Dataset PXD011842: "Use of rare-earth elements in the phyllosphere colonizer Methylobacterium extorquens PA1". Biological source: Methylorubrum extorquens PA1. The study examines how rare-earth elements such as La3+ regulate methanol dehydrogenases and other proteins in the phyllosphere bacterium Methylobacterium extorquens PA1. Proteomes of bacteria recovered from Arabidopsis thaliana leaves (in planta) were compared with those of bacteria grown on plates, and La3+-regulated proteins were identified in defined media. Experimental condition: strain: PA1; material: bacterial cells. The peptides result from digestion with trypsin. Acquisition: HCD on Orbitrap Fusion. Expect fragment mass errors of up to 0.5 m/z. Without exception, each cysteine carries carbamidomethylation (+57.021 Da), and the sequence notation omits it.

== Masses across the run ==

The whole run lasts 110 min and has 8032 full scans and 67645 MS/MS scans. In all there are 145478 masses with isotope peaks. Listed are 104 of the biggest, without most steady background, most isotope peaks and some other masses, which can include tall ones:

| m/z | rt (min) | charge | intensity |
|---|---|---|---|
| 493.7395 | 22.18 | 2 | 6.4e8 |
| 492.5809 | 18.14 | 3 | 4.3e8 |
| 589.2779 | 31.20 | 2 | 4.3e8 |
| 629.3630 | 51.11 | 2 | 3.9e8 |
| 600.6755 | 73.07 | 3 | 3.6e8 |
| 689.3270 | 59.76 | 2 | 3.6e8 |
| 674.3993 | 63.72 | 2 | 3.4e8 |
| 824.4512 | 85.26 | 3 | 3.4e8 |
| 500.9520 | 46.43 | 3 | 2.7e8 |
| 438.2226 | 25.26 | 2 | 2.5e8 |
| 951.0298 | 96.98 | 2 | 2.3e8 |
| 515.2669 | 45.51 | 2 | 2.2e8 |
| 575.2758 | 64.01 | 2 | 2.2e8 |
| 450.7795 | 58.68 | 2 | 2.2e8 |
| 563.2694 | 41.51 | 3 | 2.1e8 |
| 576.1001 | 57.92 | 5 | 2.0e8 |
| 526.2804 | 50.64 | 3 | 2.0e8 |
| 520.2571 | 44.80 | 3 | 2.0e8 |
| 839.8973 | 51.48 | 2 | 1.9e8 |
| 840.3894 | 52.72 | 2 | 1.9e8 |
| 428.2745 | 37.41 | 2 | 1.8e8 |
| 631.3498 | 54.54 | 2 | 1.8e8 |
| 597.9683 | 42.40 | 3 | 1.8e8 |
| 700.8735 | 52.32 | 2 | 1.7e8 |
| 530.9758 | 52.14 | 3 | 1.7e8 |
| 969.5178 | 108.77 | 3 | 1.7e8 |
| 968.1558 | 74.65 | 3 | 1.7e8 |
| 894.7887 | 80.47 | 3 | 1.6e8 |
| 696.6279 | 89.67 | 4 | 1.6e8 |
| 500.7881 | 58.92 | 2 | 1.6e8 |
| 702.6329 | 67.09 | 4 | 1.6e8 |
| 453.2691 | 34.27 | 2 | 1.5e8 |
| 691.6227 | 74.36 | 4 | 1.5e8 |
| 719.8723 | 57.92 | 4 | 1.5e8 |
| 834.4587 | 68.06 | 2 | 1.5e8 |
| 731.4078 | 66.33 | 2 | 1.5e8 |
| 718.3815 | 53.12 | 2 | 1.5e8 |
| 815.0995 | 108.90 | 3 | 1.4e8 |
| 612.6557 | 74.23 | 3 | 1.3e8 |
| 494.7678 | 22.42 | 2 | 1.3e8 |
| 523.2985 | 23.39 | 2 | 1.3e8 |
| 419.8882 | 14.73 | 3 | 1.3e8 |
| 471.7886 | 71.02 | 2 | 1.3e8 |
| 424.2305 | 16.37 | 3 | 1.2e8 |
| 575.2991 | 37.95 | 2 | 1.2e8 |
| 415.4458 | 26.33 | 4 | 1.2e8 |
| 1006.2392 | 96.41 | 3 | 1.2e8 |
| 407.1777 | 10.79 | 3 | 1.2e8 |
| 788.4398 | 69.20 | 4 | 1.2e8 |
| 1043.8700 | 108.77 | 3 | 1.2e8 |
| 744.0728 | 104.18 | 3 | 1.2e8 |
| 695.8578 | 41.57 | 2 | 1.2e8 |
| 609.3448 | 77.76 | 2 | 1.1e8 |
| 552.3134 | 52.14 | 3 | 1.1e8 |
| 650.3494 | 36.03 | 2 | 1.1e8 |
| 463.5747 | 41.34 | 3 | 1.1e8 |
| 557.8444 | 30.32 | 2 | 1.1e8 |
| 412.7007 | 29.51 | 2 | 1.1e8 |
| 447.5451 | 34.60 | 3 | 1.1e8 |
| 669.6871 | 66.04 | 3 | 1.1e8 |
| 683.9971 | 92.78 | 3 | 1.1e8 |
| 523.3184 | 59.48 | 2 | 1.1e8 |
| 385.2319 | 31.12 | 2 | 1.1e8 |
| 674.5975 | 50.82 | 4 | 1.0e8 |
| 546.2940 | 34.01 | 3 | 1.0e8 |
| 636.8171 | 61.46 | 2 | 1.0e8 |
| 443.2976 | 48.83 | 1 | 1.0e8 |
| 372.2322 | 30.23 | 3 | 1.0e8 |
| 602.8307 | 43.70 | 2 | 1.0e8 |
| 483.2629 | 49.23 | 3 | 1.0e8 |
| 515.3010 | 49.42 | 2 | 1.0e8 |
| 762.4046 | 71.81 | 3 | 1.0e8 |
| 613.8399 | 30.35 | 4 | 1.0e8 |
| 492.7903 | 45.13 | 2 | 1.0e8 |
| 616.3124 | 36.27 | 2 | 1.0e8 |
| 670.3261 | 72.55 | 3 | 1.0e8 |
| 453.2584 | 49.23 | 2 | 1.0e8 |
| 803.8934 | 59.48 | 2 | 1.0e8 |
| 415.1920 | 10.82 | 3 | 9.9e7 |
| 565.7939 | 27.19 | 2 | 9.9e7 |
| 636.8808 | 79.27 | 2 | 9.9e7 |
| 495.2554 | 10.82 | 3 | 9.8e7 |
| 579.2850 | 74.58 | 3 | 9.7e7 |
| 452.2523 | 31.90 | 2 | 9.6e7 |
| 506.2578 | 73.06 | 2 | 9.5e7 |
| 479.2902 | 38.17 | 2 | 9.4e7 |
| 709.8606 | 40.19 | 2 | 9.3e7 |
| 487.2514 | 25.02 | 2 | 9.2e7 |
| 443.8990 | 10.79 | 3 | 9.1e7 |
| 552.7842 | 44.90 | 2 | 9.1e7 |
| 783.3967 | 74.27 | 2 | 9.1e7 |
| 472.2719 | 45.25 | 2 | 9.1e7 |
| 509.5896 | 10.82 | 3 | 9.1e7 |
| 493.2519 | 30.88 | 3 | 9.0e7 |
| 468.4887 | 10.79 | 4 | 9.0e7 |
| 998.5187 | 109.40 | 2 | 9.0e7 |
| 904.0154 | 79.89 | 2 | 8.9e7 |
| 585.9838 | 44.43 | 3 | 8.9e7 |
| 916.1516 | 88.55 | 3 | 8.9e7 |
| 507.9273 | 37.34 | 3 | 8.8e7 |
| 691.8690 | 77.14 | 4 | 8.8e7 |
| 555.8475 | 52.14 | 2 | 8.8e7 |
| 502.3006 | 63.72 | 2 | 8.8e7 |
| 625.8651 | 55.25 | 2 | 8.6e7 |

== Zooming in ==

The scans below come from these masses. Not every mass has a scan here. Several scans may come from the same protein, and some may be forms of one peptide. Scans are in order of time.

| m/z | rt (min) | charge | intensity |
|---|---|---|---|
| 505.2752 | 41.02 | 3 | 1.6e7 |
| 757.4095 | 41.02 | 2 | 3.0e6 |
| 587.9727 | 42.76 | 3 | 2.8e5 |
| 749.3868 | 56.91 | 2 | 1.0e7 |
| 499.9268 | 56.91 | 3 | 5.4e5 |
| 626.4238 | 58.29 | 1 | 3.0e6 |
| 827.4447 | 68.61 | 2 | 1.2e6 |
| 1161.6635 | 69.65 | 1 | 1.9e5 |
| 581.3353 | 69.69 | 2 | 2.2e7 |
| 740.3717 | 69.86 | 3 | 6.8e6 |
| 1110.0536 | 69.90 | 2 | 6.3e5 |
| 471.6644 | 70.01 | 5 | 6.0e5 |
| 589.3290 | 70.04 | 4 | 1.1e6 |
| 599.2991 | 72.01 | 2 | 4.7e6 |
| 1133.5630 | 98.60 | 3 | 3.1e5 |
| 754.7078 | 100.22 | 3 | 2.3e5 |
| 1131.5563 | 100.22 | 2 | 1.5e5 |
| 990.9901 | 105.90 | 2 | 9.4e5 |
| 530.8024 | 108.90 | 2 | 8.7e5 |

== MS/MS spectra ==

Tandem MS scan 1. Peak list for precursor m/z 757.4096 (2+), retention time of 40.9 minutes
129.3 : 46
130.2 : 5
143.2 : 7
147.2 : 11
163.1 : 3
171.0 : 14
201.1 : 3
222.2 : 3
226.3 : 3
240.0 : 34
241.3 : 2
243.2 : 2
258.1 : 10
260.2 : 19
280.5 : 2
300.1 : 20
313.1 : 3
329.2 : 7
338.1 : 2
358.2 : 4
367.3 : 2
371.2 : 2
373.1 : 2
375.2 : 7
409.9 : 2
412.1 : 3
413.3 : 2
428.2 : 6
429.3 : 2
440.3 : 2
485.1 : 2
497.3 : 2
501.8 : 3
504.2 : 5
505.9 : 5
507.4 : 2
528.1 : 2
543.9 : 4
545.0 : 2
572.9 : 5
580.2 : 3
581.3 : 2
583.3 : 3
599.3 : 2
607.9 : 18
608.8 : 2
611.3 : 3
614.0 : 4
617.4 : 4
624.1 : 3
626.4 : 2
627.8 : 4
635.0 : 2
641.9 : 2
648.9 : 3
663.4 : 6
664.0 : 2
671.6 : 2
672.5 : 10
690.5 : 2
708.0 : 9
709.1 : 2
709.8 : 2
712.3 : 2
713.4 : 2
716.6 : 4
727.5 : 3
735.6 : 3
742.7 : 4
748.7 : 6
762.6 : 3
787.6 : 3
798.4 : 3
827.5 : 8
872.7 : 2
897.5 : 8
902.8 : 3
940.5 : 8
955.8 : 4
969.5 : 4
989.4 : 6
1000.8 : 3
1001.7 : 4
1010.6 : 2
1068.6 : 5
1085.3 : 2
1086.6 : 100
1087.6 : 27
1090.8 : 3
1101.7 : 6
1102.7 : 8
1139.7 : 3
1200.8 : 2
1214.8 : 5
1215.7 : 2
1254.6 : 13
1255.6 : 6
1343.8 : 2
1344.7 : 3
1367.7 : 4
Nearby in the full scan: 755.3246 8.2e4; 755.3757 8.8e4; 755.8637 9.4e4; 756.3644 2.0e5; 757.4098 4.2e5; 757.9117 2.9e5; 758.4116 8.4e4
Shortlist:
  VAEKPSDAVIEDIK [99%]
From: ATP synthase subunit delta (atpH, A9W2R4, Methylorubrum extorquens)
Peak labels: 147.2 -> y1+; 260.2 -> y2+; 375.2 -> y3+; 504.2 -> y4+; 617.4 -> y5+; 1086.6 -> y10+; 607.9 -> y11++; 1343.8 -> y12+; 672.5 -> y12++; 708.0 -> y13++; 171.0 -> b2+; 300.1 -> b3+; 428.2 -> b4+; 727.5 -> b7+; 798.4 -> b8+; 897.5 -> b9+; 1010.6 -> b10+; 1139.7 -> b11+; 1254.6 -> b12+; 1367.7 -> b13+; 129.3 -> y1-H2O+; 243.2 -> y2-NH3+; 358.2 -> y3-NH3+; 1068.6 -> y10-H2O+; 143.2 -> a2+; 497.3 -> a5+; 429.3 -> b4+ 13C; 1087.6 -> y10+ 13C; 1255.6 -> b12+ 13C

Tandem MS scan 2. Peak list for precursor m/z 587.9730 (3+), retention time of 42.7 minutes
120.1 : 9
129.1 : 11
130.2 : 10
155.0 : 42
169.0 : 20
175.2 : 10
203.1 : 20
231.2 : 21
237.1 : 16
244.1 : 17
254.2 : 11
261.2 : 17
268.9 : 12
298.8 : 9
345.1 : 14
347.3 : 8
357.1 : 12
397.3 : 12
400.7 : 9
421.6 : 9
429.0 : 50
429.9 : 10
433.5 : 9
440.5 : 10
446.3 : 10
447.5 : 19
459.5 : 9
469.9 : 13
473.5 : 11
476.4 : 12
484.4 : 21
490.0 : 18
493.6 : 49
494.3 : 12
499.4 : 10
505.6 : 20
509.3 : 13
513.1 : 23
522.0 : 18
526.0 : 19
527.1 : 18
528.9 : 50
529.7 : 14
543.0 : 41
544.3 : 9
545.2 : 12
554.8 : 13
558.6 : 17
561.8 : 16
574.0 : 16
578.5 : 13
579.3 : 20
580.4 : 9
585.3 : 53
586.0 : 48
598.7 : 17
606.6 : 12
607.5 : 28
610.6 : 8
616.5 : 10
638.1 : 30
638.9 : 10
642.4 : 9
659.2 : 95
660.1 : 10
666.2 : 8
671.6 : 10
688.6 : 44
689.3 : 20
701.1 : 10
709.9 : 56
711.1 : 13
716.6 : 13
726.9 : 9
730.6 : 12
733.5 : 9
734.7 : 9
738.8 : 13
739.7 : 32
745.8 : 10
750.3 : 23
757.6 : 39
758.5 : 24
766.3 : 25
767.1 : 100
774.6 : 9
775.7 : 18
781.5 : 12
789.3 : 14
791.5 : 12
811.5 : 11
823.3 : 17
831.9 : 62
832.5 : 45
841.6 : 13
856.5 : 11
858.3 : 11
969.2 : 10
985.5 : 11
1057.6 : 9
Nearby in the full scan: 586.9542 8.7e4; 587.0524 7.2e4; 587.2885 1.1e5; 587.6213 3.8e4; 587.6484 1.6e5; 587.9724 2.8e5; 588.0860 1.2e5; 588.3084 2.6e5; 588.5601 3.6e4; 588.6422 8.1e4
Shortlist:
  VMNTFIAEPAASGAARR [99%]
From: Glucans biosynthesis protein G (KEC54_11690, A0AAX3WL59, Methylorubrum extorquens)
Peak labels: 175.2 -> y1+; 688.6 -> y7+; 856.5 -> y9+; 429.0 -> y9++; 985.5 -> y10+; 493.6 -> y10++; 528.9 -> y11++; 585.3 -> y12++; 659.2 -> y13++; 766.3 -> y15++; 831.9 -> y16++; 231.2 -> b2+; 345.1 -> b3+; 446.3 -> b4+; 716.6 -> b15++; 689.3 -> b6-NH3+; 203.1 -> a2+; 120.1 -> Imm-F

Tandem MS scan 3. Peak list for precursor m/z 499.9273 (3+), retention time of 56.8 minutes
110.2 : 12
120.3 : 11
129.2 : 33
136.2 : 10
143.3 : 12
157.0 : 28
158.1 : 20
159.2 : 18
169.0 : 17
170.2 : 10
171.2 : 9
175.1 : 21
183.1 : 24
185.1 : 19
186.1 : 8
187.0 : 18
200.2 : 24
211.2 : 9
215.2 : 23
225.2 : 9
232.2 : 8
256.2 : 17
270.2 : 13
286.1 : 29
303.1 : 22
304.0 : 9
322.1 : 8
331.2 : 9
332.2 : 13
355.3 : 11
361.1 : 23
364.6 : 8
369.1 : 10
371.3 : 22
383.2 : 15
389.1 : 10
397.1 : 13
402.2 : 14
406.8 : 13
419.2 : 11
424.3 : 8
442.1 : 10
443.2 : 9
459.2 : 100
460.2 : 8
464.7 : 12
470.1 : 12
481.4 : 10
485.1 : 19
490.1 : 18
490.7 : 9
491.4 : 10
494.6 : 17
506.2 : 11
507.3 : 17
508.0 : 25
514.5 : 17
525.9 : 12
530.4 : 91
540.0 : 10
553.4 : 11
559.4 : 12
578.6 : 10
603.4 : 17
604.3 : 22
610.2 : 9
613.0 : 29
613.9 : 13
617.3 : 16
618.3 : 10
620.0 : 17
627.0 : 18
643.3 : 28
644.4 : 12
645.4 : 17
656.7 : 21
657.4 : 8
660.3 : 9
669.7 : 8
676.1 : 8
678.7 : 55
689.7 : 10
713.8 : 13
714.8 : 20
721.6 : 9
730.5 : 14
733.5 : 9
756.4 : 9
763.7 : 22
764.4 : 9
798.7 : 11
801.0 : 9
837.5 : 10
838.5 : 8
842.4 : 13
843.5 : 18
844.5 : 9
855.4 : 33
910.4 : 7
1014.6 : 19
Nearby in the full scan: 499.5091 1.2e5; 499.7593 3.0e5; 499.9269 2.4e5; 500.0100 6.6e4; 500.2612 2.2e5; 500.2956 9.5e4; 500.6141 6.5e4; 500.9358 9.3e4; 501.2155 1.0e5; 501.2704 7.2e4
Shortlist:
  AQN[Deamidated]GSEGPLLAGVAGR [90%]
From: ATP synthase subunit delta (atpH, A9W2R4, Methylorubrum extorquens)
Peak labels: 175.1 -> y1+; 232.2 -> y2+; 303.1 -> y3+; 402.2 -> y4+; 530.4 -> y6+; 643.3 -> y7+; 322.1 -> y7++; 756.4 -> y8+; 910.4 -> y10+; 713.8 -> y15++; 200.2 -> b2+; 855.4 -> b9+; 215.2 -> y2-NH3+; 286.1 -> y3-NH3+; 183.1 -> b2-NH3+; 442.1 -> b5-NH3+; 459.2 -> b5+ or y5+; 644.4 -> y7+ 13C

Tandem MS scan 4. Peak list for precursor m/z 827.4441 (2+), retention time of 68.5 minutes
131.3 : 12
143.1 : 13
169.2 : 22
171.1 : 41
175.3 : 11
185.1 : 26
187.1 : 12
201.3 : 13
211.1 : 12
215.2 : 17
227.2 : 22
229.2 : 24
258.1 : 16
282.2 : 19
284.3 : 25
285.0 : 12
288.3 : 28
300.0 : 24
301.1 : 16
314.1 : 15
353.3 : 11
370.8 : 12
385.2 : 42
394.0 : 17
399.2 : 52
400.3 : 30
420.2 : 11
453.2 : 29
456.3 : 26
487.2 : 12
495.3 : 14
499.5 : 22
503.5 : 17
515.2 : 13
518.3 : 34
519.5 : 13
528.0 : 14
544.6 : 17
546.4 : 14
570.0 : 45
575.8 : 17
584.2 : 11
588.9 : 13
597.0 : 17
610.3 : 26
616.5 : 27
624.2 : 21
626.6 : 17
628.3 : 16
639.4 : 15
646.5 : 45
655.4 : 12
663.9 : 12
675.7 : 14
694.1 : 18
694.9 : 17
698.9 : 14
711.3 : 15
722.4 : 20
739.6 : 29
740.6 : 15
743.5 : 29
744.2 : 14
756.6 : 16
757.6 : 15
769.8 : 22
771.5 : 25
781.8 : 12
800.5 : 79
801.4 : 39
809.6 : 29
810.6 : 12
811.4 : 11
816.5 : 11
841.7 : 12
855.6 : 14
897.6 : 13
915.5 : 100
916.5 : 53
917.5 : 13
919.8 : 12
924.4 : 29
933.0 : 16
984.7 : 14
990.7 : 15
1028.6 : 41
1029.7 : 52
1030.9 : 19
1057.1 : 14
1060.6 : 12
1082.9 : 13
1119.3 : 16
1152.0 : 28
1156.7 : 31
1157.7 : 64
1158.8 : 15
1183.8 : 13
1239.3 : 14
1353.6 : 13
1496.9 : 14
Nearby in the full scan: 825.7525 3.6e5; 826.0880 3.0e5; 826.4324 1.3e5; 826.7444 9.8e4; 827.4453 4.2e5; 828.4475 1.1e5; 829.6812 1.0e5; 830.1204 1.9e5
Shortlist:
  VALDVQLDGPGATELR [99%]
From: Glucans biosynthesis protein G (KEC54_11690, A0AAX3WL59, Methylorubrum extorquens)
Peak labels: 175.3 -> y1+; 288.3 -> y2+; 518.3 -> y4+; 646.5 -> y6+; 743.5 -> y7+; 800.5 -> y8+; 915.5 -> y9+; 1028.6 -> y10+; 1156.7 -> y11+; 171.1 -> b2+; 284.3 -> b3+; 399.2 -> b4+; 739.6 -> b7+; 570.0 -> y11-H2O++; 722.4 -> b7-NH3+; 143.1 -> a2+; 740.6 -> b7+ 13C; 801.4 -> y8+ 13C; 916.5 -> y9+ 13C

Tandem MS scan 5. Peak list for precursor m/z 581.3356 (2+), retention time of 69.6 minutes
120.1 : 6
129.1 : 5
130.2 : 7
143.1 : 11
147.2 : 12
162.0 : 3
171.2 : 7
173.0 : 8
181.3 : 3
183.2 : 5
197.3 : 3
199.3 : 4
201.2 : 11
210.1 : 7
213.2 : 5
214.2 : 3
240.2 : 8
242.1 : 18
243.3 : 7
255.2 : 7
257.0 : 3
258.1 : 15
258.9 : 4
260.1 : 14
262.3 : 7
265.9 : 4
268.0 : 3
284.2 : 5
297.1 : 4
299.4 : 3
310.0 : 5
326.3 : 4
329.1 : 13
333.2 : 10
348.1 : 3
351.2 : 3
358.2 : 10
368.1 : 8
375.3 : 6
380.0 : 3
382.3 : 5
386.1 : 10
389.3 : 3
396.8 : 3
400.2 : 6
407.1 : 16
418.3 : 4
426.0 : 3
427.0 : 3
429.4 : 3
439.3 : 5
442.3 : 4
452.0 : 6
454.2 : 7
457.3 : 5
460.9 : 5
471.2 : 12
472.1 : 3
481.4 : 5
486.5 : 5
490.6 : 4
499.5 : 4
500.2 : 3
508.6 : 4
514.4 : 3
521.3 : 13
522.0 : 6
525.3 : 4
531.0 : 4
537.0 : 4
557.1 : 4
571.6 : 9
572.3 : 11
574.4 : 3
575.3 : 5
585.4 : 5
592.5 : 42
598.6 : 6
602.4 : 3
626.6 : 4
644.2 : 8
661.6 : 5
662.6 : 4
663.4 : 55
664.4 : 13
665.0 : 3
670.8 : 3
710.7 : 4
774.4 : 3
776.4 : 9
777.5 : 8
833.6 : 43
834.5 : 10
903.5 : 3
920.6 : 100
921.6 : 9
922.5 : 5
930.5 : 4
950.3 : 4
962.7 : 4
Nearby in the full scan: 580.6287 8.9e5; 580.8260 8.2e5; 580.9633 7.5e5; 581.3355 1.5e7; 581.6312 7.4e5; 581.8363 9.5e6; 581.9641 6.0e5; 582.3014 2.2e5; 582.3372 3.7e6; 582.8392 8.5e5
Shortlist:
  AGISGLAANFIK [99%]
From: ATP synthase subunit delta (atpH, A9W2R4, Methylorubrum extorquens)
Peak labels: 147.2 -> y1+; 260.1 -> y2+; 407.1 -> y3+; 521.3 -> y4+; 592.5 -> y5+; 663.4 -> y6+; 776.4 -> y7+; 833.6 -> y8+; 920.6 -> y9+; 242.1 -> b3+; 329.1 -> b4+; 386.1 -> b5+; 575.3 -> y5-NH3+; 903.5 -> y9-NH3+; 368.1 -> b5-H2O+; 358.2 -> a5+; 572.3 -> parent-H2O++; 120.1 -> Imm-F; 664.4 -> y6+ 13C; 834.5 -> y8+ 13C; 921.6 -> y9+ 13C

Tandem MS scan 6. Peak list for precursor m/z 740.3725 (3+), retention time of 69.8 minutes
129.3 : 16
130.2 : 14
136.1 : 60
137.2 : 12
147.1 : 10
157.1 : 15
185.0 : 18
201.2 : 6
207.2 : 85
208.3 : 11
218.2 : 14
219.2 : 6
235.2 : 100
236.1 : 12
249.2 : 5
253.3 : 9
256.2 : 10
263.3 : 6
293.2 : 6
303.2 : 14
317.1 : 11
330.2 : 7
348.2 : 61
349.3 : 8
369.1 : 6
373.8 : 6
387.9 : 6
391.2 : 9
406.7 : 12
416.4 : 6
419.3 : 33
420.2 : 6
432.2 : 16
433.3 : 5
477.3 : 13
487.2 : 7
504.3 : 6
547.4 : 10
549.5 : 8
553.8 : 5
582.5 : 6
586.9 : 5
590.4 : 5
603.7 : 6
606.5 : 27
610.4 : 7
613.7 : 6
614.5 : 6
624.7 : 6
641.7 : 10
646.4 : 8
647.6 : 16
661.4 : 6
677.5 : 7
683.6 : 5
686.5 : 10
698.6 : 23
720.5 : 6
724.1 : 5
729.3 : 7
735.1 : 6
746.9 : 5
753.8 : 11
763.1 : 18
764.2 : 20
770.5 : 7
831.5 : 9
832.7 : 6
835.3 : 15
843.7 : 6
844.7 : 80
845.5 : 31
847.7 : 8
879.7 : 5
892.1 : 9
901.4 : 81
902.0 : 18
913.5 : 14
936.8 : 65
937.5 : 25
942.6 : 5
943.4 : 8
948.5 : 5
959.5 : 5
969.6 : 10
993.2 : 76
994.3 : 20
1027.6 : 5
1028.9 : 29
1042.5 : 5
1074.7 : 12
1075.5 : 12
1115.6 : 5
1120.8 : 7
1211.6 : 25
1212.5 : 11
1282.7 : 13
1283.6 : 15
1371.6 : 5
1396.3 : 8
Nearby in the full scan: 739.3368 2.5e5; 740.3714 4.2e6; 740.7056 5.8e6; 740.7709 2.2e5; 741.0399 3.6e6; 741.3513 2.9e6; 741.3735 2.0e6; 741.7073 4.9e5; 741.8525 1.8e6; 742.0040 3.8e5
Shortlist:
  YALALYELAHDQGQVDDVAK [99%]
From: ATP synthase subunit delta (atpH, A9W2R4, Methylorubrum extorquens)
Peak labels: 147.1 -> y1+; 218.2 -> y2+; 317.1 -> y3+; 432.2 -> y4+; 547.4 -> y5+; 646.4 -> y6+; 831.5 -> y8+; 416.4 -> y8++; 959.5 -> y9+; 1211.6 -> y11+; 606.5 -> y11++; 1282.7 -> y12+; 641.7 -> y12++; 698.6 -> y13++; 763.1 -> y14++; 844.7 -> y15++; 901.4 -> y16++; 936.8 -> y17++; 993.2 -> y18++; 235.2 -> b2+; 348.2 -> b3+; 419.3 -> b4+; 937.5 -> b8+; 201.2 -> y2-NH3+; 753.8 -> y14-H2O++; 892.1 -> y16-H2O++; 330.2 -> b3-H2O+; 677.5 -> b6-H2O+; 1371.6 -> b12-NH3+; 207.2 -> a2+; 391.2 -> a4+; 504.3 -> a5+; 136.1 -> Imm-Y; 420.2 -> b4+ 13C; 433.3 -> y4+ 13C; 1212.5 -> y11+ 13C

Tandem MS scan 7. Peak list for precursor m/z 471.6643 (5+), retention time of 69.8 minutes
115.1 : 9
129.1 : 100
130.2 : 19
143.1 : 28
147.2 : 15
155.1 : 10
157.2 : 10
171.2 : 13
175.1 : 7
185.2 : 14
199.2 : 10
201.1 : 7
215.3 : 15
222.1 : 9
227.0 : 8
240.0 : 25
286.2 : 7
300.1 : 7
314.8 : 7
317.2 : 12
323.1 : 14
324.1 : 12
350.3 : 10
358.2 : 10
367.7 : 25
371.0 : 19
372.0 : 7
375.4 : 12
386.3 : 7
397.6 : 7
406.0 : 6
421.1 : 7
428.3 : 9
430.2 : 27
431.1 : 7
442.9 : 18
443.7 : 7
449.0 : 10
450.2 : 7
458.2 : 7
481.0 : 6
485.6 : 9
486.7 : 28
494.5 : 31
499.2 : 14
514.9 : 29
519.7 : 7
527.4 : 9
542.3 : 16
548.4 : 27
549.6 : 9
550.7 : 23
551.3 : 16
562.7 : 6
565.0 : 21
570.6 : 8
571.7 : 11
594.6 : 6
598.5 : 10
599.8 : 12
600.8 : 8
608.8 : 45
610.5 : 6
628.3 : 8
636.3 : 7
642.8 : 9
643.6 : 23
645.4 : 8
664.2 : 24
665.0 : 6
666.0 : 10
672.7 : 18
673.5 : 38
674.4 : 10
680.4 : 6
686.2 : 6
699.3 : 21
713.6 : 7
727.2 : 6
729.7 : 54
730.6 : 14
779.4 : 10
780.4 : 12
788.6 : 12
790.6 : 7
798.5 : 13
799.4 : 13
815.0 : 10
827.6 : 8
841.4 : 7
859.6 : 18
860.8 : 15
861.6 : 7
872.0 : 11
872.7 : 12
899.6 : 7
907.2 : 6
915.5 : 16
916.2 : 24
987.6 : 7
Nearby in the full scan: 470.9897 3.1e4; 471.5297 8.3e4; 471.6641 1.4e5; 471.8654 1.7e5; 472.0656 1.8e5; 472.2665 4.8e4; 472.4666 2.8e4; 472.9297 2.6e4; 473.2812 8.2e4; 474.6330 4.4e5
Compared with scan 1, this peptide measures about 840.48 Da heavier. The peaks in common include scan 1's b2+, b3+, b4+, b8+ and y1+.
Shortlist:
  VAEKPSDAVIEDIKASLRDVAK [99%]
From: ATP synthase subunit delta (atpH, A9W2R4, Methylorubrum extorquens)
Peak labels: 147.2 -> y1+; 317.2 -> y3+; 788.6 -> y7+; 859.6 -> y8+; 987.6 -> y9+; 494.5 -> y9++; 608.8 -> y11++; 729.7 -> y13++; 872.0 -> y16++; 915.5 -> y17++; 171.2 -> b2+; 300.1 -> b3+; 428.3 -> b4+; 798.5 -> b8+; 827.6 -> b16++; 129.1 -> y1-H2O+; 201.1 -> y2-NH3+; 841.4 -> y8-H2O+; 780.4 -> b8-H2O+; 143.1 -> a2+

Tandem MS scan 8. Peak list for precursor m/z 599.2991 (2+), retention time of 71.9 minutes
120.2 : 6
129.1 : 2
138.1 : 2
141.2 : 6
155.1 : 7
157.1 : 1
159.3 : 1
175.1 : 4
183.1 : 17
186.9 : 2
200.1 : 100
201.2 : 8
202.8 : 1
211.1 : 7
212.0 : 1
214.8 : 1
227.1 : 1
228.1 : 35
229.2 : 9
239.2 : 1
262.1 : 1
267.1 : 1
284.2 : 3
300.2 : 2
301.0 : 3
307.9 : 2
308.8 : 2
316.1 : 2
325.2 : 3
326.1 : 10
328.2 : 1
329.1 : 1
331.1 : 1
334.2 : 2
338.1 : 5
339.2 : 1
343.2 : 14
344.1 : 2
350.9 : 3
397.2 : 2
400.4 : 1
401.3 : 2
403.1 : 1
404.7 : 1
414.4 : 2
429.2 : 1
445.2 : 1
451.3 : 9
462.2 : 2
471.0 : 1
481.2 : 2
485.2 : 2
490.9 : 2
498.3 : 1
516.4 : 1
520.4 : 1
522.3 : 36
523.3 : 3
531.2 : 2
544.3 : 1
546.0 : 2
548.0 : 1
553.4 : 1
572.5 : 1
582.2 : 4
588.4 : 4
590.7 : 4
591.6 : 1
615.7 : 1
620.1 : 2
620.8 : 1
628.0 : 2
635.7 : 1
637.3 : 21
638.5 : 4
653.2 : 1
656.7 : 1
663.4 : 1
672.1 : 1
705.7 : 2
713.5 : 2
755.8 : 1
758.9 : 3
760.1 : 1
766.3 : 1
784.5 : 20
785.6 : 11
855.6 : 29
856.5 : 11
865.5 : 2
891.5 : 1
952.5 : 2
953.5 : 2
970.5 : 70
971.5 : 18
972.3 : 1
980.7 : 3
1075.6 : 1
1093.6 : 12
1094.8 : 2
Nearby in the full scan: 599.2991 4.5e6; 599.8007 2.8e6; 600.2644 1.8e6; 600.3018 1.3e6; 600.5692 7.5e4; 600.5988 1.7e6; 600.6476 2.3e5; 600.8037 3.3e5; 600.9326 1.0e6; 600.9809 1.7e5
Shortlist:
  NLDAFDALYR [99%]
From: ATP synthase subunit delta (atpH, A9W2R4, Methylorubrum extorquens)
Peak labels: 175.1 -> y1+; 338.1 -> y2+; 451.3 -> y3+; 522.3 -> y4+; 637.3 -> y5+; 784.5 -> y6+; 855.6 -> y7+; 970.5 -> y8+; 228.1 -> b2+; 343.2 -> b3+; 211.1 -> b2-NH3+; 325.2 -> b3-H2O+; 326.1 -> b3-NH3+; 200.1 -> a2+; 120.2 -> Imm-F; 523.3 -> y4+ 13C; 638.5 -> y5+ 13C; 785.6 -> y6+ 13C; 856.5 -> y7+ 13C; 971.5 -> y8+ 13C

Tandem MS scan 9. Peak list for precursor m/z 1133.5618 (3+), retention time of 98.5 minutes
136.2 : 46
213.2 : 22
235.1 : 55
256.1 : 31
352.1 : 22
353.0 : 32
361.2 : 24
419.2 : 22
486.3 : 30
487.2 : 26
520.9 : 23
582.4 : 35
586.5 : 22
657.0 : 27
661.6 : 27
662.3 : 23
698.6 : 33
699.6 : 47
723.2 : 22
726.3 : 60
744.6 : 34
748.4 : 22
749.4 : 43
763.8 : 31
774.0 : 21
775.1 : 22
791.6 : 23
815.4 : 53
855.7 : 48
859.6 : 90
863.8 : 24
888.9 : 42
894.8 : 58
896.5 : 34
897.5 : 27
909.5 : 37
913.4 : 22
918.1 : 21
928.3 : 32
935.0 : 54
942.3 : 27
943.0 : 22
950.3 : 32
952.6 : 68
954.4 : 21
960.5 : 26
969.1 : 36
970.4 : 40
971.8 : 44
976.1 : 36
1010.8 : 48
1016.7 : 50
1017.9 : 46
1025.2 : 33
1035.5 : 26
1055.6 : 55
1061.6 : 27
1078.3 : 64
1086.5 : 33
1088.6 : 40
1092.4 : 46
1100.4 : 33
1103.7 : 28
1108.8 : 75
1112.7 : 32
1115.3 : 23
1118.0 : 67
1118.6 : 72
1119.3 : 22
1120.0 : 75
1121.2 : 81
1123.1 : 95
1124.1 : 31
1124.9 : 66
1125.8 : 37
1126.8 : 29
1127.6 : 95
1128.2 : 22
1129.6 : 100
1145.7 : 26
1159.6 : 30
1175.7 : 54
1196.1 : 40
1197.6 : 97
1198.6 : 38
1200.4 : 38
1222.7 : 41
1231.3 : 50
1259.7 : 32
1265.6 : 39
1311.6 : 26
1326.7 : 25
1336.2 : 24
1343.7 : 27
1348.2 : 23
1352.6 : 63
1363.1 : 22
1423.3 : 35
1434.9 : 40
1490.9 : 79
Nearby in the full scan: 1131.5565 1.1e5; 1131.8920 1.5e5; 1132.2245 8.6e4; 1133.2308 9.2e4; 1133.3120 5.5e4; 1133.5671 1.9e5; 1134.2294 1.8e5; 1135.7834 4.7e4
Against scan 6, this peptide measures about 1179.57 Da heavier. Recurring here: scan 6's b2+ and b4+. Shifted by that mass, divided by the ion's charge: scan 6's y1+ to 1326.7 (y11+ here), y11++ to 1196.1 (y21++ here), y14++ to 1352.6 (y24++ here), y16++ to 1490.9 (y26++ here).
Shortlist:
  YALALYELAHDQGQVDDVAKN[Deamidated]LDAFDALYR [75%]
  YALALYELAHDQGQVDDVAKNLDAFDALYR via the M+1 peak [10%]
  YALALYELAHDQGQ[Deamidated]VDDVAKNLDAFDALYR [5%]
From: ATP synthase subunit delta (atpH, A9W2R4, Methylorubrum extorquens)
Peak labels (first sequence): 970.4 -> y8+; 1326.7 -> y11+; 863.8 -> y15++; 913.4 -> y16++; 1196.1 -> y21++; 1352.6 -> y24++; 1490.9 -> y26++; 1055.6 -> y28+++; 235.1 -> b2+; 419.2 -> b4+; 1145.7 -> b10+; 894.8 -> b16++; 1343.7 -> y24-H2O++; 136.2 -> Imm-Y

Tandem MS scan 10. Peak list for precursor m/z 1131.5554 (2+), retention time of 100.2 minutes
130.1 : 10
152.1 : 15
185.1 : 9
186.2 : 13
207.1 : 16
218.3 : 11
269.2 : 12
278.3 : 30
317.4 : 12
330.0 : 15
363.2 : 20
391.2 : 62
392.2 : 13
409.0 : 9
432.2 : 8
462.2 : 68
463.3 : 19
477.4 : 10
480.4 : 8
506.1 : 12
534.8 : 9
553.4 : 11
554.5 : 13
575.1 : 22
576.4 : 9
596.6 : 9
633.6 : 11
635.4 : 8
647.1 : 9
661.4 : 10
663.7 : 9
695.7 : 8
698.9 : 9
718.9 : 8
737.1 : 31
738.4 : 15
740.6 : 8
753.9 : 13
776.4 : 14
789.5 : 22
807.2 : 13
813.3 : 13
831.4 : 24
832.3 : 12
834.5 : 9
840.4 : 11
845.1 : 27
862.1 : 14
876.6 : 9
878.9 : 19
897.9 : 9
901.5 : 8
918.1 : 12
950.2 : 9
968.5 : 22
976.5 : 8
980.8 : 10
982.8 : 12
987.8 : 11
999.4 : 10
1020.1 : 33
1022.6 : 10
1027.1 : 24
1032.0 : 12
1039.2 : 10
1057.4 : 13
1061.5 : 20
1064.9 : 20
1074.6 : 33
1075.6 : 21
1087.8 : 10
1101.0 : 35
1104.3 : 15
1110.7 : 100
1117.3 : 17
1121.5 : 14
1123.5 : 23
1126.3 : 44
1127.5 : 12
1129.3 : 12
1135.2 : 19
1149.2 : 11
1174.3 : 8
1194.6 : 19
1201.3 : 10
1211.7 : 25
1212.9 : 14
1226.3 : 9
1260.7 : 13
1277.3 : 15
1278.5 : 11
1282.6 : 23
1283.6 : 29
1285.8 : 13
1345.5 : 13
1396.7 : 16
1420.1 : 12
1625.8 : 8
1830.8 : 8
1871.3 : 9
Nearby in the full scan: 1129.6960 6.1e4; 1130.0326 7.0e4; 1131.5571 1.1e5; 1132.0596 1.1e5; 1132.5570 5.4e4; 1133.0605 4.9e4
Against scan 6, this peptide measures about 43.00 Da heavier. Recurring here: scan 6's y2+, y3+, y4+, y8+, y11+ and y12+. Moved by the same mass: scan 6's b2+ to 278.3, b3+ to 391.2, b4+ to 462.2.
Shortlist:
  [Carbamyl]-YALALYELAHDQGQVDDVAK [90%]
From: ATP synthase subunit delta (atpH, A9W2R4, Methylorubrum extorquens)
Peak labels: 218.3 -> y2+; 317.4 -> y3+; 432.2 -> y4+; 831.4 -> y8+; 1074.6 -> y10+; 1211.7 -> y11+; 1282.6 -> y12+; 207.1 -> b1+; 278.3 -> b2+; 391.2 -> b3+; 462.2 -> b4+; 575.1 -> b5+; 738.4 -> b6+; 1830.8 -> b16+; 130.1 -> y1-NH3+; 1194.6 -> y11-NH3+; 1285.8 -> b11-H2O+; 363.2 -> a3+; 392.2 -> b3+ 13C; 463.3 -> b4+ 13C; 832.3 -> y8+ 13C; 1075.6 -> y10+ 13C

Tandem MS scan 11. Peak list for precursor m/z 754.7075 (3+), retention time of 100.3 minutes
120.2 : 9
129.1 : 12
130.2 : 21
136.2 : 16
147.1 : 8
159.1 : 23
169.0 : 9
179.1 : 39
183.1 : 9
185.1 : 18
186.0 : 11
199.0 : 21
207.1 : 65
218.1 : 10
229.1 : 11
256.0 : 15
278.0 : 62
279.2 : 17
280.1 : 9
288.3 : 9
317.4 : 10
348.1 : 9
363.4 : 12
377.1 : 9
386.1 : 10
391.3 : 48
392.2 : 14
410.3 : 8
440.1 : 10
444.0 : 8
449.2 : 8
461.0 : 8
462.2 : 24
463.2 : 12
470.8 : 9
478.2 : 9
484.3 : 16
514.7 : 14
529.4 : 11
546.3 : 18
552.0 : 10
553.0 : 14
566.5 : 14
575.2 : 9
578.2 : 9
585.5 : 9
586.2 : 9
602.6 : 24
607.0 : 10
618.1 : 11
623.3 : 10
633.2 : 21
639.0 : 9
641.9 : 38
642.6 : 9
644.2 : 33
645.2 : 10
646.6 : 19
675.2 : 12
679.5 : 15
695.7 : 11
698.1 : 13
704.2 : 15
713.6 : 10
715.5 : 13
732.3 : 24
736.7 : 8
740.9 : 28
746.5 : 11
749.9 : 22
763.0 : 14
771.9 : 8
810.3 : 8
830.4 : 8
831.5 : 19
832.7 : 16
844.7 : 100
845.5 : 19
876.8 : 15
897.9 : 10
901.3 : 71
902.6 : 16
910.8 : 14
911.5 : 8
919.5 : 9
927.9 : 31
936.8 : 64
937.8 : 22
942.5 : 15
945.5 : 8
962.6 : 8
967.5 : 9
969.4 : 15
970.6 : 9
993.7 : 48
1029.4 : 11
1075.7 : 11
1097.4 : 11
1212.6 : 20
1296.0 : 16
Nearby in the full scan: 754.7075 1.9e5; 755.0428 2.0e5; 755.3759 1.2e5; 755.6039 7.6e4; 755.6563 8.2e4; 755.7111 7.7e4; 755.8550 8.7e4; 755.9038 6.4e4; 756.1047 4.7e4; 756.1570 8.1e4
Same neutral mass as scan 10, in a different charge state and at about the same time. The peaks in common include scan 10's b1+, b2+, b3+, b4+, b5+, y2+, y3+ and y8+.
Shortlist:
  [Carbamyl]-YALALYELAHDQGQVDDVAK [90%]
From: ATP synthase subunit delta (atpH, A9W2R4, Methylorubrum extorquens)
Peak labels: 147.1 -> y1+; 218.1 -> y2+; 317.4 -> y3+; 831.5 -> y8+; 641.9 -> y12++; 763.0 -> y14++; 844.7 -> y15++; 901.3 -> y16++; 936.8 -> y17++; 207.1 -> b1+; 278.0 -> b2+; 391.3 -> b3+; 462.2 -> b4+; 575.2 -> b5+; 129.1 -> y1-H2O+; 444.0 -> b4-H2O+; 962.6 -> b8-H2O+; 736.7 -> b13-NH3++; 179.1 -> a1+; 136.2 -> Imm-Y; 392.2 -> b3+ 13C

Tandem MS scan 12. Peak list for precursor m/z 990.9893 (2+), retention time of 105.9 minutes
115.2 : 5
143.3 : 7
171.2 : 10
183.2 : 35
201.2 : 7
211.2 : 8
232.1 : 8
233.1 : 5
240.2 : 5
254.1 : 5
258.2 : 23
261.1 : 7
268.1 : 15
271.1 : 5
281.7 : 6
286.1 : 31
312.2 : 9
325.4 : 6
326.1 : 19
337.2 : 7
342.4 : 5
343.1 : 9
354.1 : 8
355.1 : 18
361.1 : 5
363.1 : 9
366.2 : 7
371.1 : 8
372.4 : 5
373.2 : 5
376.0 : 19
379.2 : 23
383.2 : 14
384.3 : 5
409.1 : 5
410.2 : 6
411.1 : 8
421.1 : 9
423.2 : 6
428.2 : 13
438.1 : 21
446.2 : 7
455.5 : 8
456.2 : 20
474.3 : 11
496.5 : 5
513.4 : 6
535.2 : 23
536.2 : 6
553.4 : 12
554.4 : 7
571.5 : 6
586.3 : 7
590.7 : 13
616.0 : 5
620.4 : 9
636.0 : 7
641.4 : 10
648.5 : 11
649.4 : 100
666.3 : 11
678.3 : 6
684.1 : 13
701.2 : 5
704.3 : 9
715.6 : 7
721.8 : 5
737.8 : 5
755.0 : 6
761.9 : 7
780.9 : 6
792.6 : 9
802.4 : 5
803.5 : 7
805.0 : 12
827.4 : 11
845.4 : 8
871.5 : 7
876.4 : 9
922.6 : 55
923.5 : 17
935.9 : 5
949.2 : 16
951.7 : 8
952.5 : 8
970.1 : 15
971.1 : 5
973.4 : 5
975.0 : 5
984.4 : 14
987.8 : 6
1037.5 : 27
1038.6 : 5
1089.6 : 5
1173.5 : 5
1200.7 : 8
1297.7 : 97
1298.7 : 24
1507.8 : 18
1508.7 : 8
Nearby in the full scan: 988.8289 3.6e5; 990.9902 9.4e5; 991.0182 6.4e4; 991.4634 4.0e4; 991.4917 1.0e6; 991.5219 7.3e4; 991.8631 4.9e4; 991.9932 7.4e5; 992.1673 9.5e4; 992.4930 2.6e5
Shortlist:
  DGISTPIPYDPALFDFGR [99%]
From: Glucans biosynthesis protein G (KEC54_11690, A0AAX3WL59, Methylorubrum extorquens)
Peak labels: 232.1 -> y2+; 379.2 -> y3+; 641.4 -> y5+; 922.6 -> y8+; 1037.5 -> y9+; 1200.7 -> y10+; 1297.7 -> y11+; 649.4 -> y11++; 1507.8 -> y13+; 805.0 -> y14++; 286.1 -> b3+; 373.2 -> b4+; 474.3 -> b5+; 361.1 -> y3-H2O+; 268.1 -> b3-H2O+; 355.1 -> b4-H2O+; 456.2 -> b5-H2O+; 553.4 -> b6-H2O+; 666.3 -> b7-H2O+; 258.2 -> a3+; 446.2 -> a5+; 923.5 -> y8+ 13C; 1038.6 -> y9+ 13C; 1298.7 -> y11+ 13C; 1508.7 -> y13+ 13C

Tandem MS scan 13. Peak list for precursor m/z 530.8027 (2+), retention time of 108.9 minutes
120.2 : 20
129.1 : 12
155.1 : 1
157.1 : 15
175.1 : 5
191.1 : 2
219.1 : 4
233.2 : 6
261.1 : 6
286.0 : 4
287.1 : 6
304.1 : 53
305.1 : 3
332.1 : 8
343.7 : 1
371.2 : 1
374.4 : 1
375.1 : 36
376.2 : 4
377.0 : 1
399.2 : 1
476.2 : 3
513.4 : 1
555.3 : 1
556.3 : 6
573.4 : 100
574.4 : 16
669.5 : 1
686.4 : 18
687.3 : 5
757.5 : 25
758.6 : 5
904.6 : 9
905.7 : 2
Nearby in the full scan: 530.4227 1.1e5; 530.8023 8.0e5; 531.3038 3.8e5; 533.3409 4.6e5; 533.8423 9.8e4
Shortlist:
  [Carbamyl]-LFALPGMIR [90%]
From: ATP synthase subunit delta (atpH, A9W2R4, Methylorubrum extorquens)
Peak labels: 175.1 -> y1+; 476.2 -> y4+; 573.4 -> y5+; 686.4 -> y6+; 757.5 -> y7+; 904.6 -> y8+; 157.1 -> b1+; 304.1 -> b2+; 375.1 -> b3+; 556.3 -> y5-NH3+; 286.0 -> b2-H2O+; 129.1 -> a1+; 120.2 -> Imm-F; 376.2 -> b3+ 13C; 574.4 -> y5+ 13C; 687.3 -> y6+ 13C; 758.6 -> y7+ 13C; 905.7 -> y8+ 13C

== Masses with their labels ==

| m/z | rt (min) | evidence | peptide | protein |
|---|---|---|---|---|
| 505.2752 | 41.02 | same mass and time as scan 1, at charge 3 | VAEKPSDAVIEDIK | atpH |
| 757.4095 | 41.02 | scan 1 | VAEKPSDAVIEDIK | atpH |
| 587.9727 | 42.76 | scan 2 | VMNTFIAEPAASGAARR | Glucans biosynthesis protein G (A0AAX3WL59) |
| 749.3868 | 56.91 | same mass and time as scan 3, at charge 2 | AQN[Deamidated]GSEGPLLAGVAGR | atpH |
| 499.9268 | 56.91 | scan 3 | AQN[Deamidated]GSEGPLLAGVAGR | atpH |
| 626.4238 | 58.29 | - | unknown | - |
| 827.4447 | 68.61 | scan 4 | VALDVQLDGPGATELR | Glucans biosynthesis protein G (A0AAX3WL59) |
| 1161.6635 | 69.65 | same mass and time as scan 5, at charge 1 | AGISGLAANFIK | atpH |
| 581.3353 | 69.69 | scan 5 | AGISGLAANFIK | atpH |
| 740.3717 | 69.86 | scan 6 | YALALYELAHDQGQVDDVAK | atpH |
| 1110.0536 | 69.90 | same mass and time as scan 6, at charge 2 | YALALYELAHDQGQVDDVAK | atpH |
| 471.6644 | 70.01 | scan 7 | VAEKPSDAVIEDIKASLRDVAK | atpH |
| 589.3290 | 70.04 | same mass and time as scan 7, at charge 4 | VAEKPSDAVIEDIKASLRDVAK | atpH |
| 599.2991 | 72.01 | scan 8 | NLDAFDALYR | atpH |
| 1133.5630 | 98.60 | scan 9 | YALALYELAHDQGQVDDVAKN[Deamidated]LDAFDALYR (modification uncertain) | atpH |
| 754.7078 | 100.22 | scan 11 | [Carbamyl]-YALALYELAHDQGQVDDVAK | atpH |
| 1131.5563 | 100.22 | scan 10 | [Carbamyl]-YALALYELAHDQGQVDDVAK | atpH |
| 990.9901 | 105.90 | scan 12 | DGISTPIPYDPALFDFGR | Glucans biosynthesis protein G (A0AAX3WL59) |
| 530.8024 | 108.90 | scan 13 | [Carbamyl]-LFALPGMIR | atpH |

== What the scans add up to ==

- Scans 1, 3, 5, 6, 7, 8, 9, 10, 11 and 13: 8 peptides of ATP synthase subunit delta (atpH, A9W2R4, Methylorubrum extorquens). These scans cover residues 2-47, 77-88, 96-104 and 123-144 of its 189 residues.
- Scans 2, 4 and 12: 3 peptides of Glucans biosynthesis protein G (KEC54_11690, A0AAX3WL59, Methylorubrum extorquens). These scans cover residues 131-148, 429-445 and 503-518 of its 539 residues.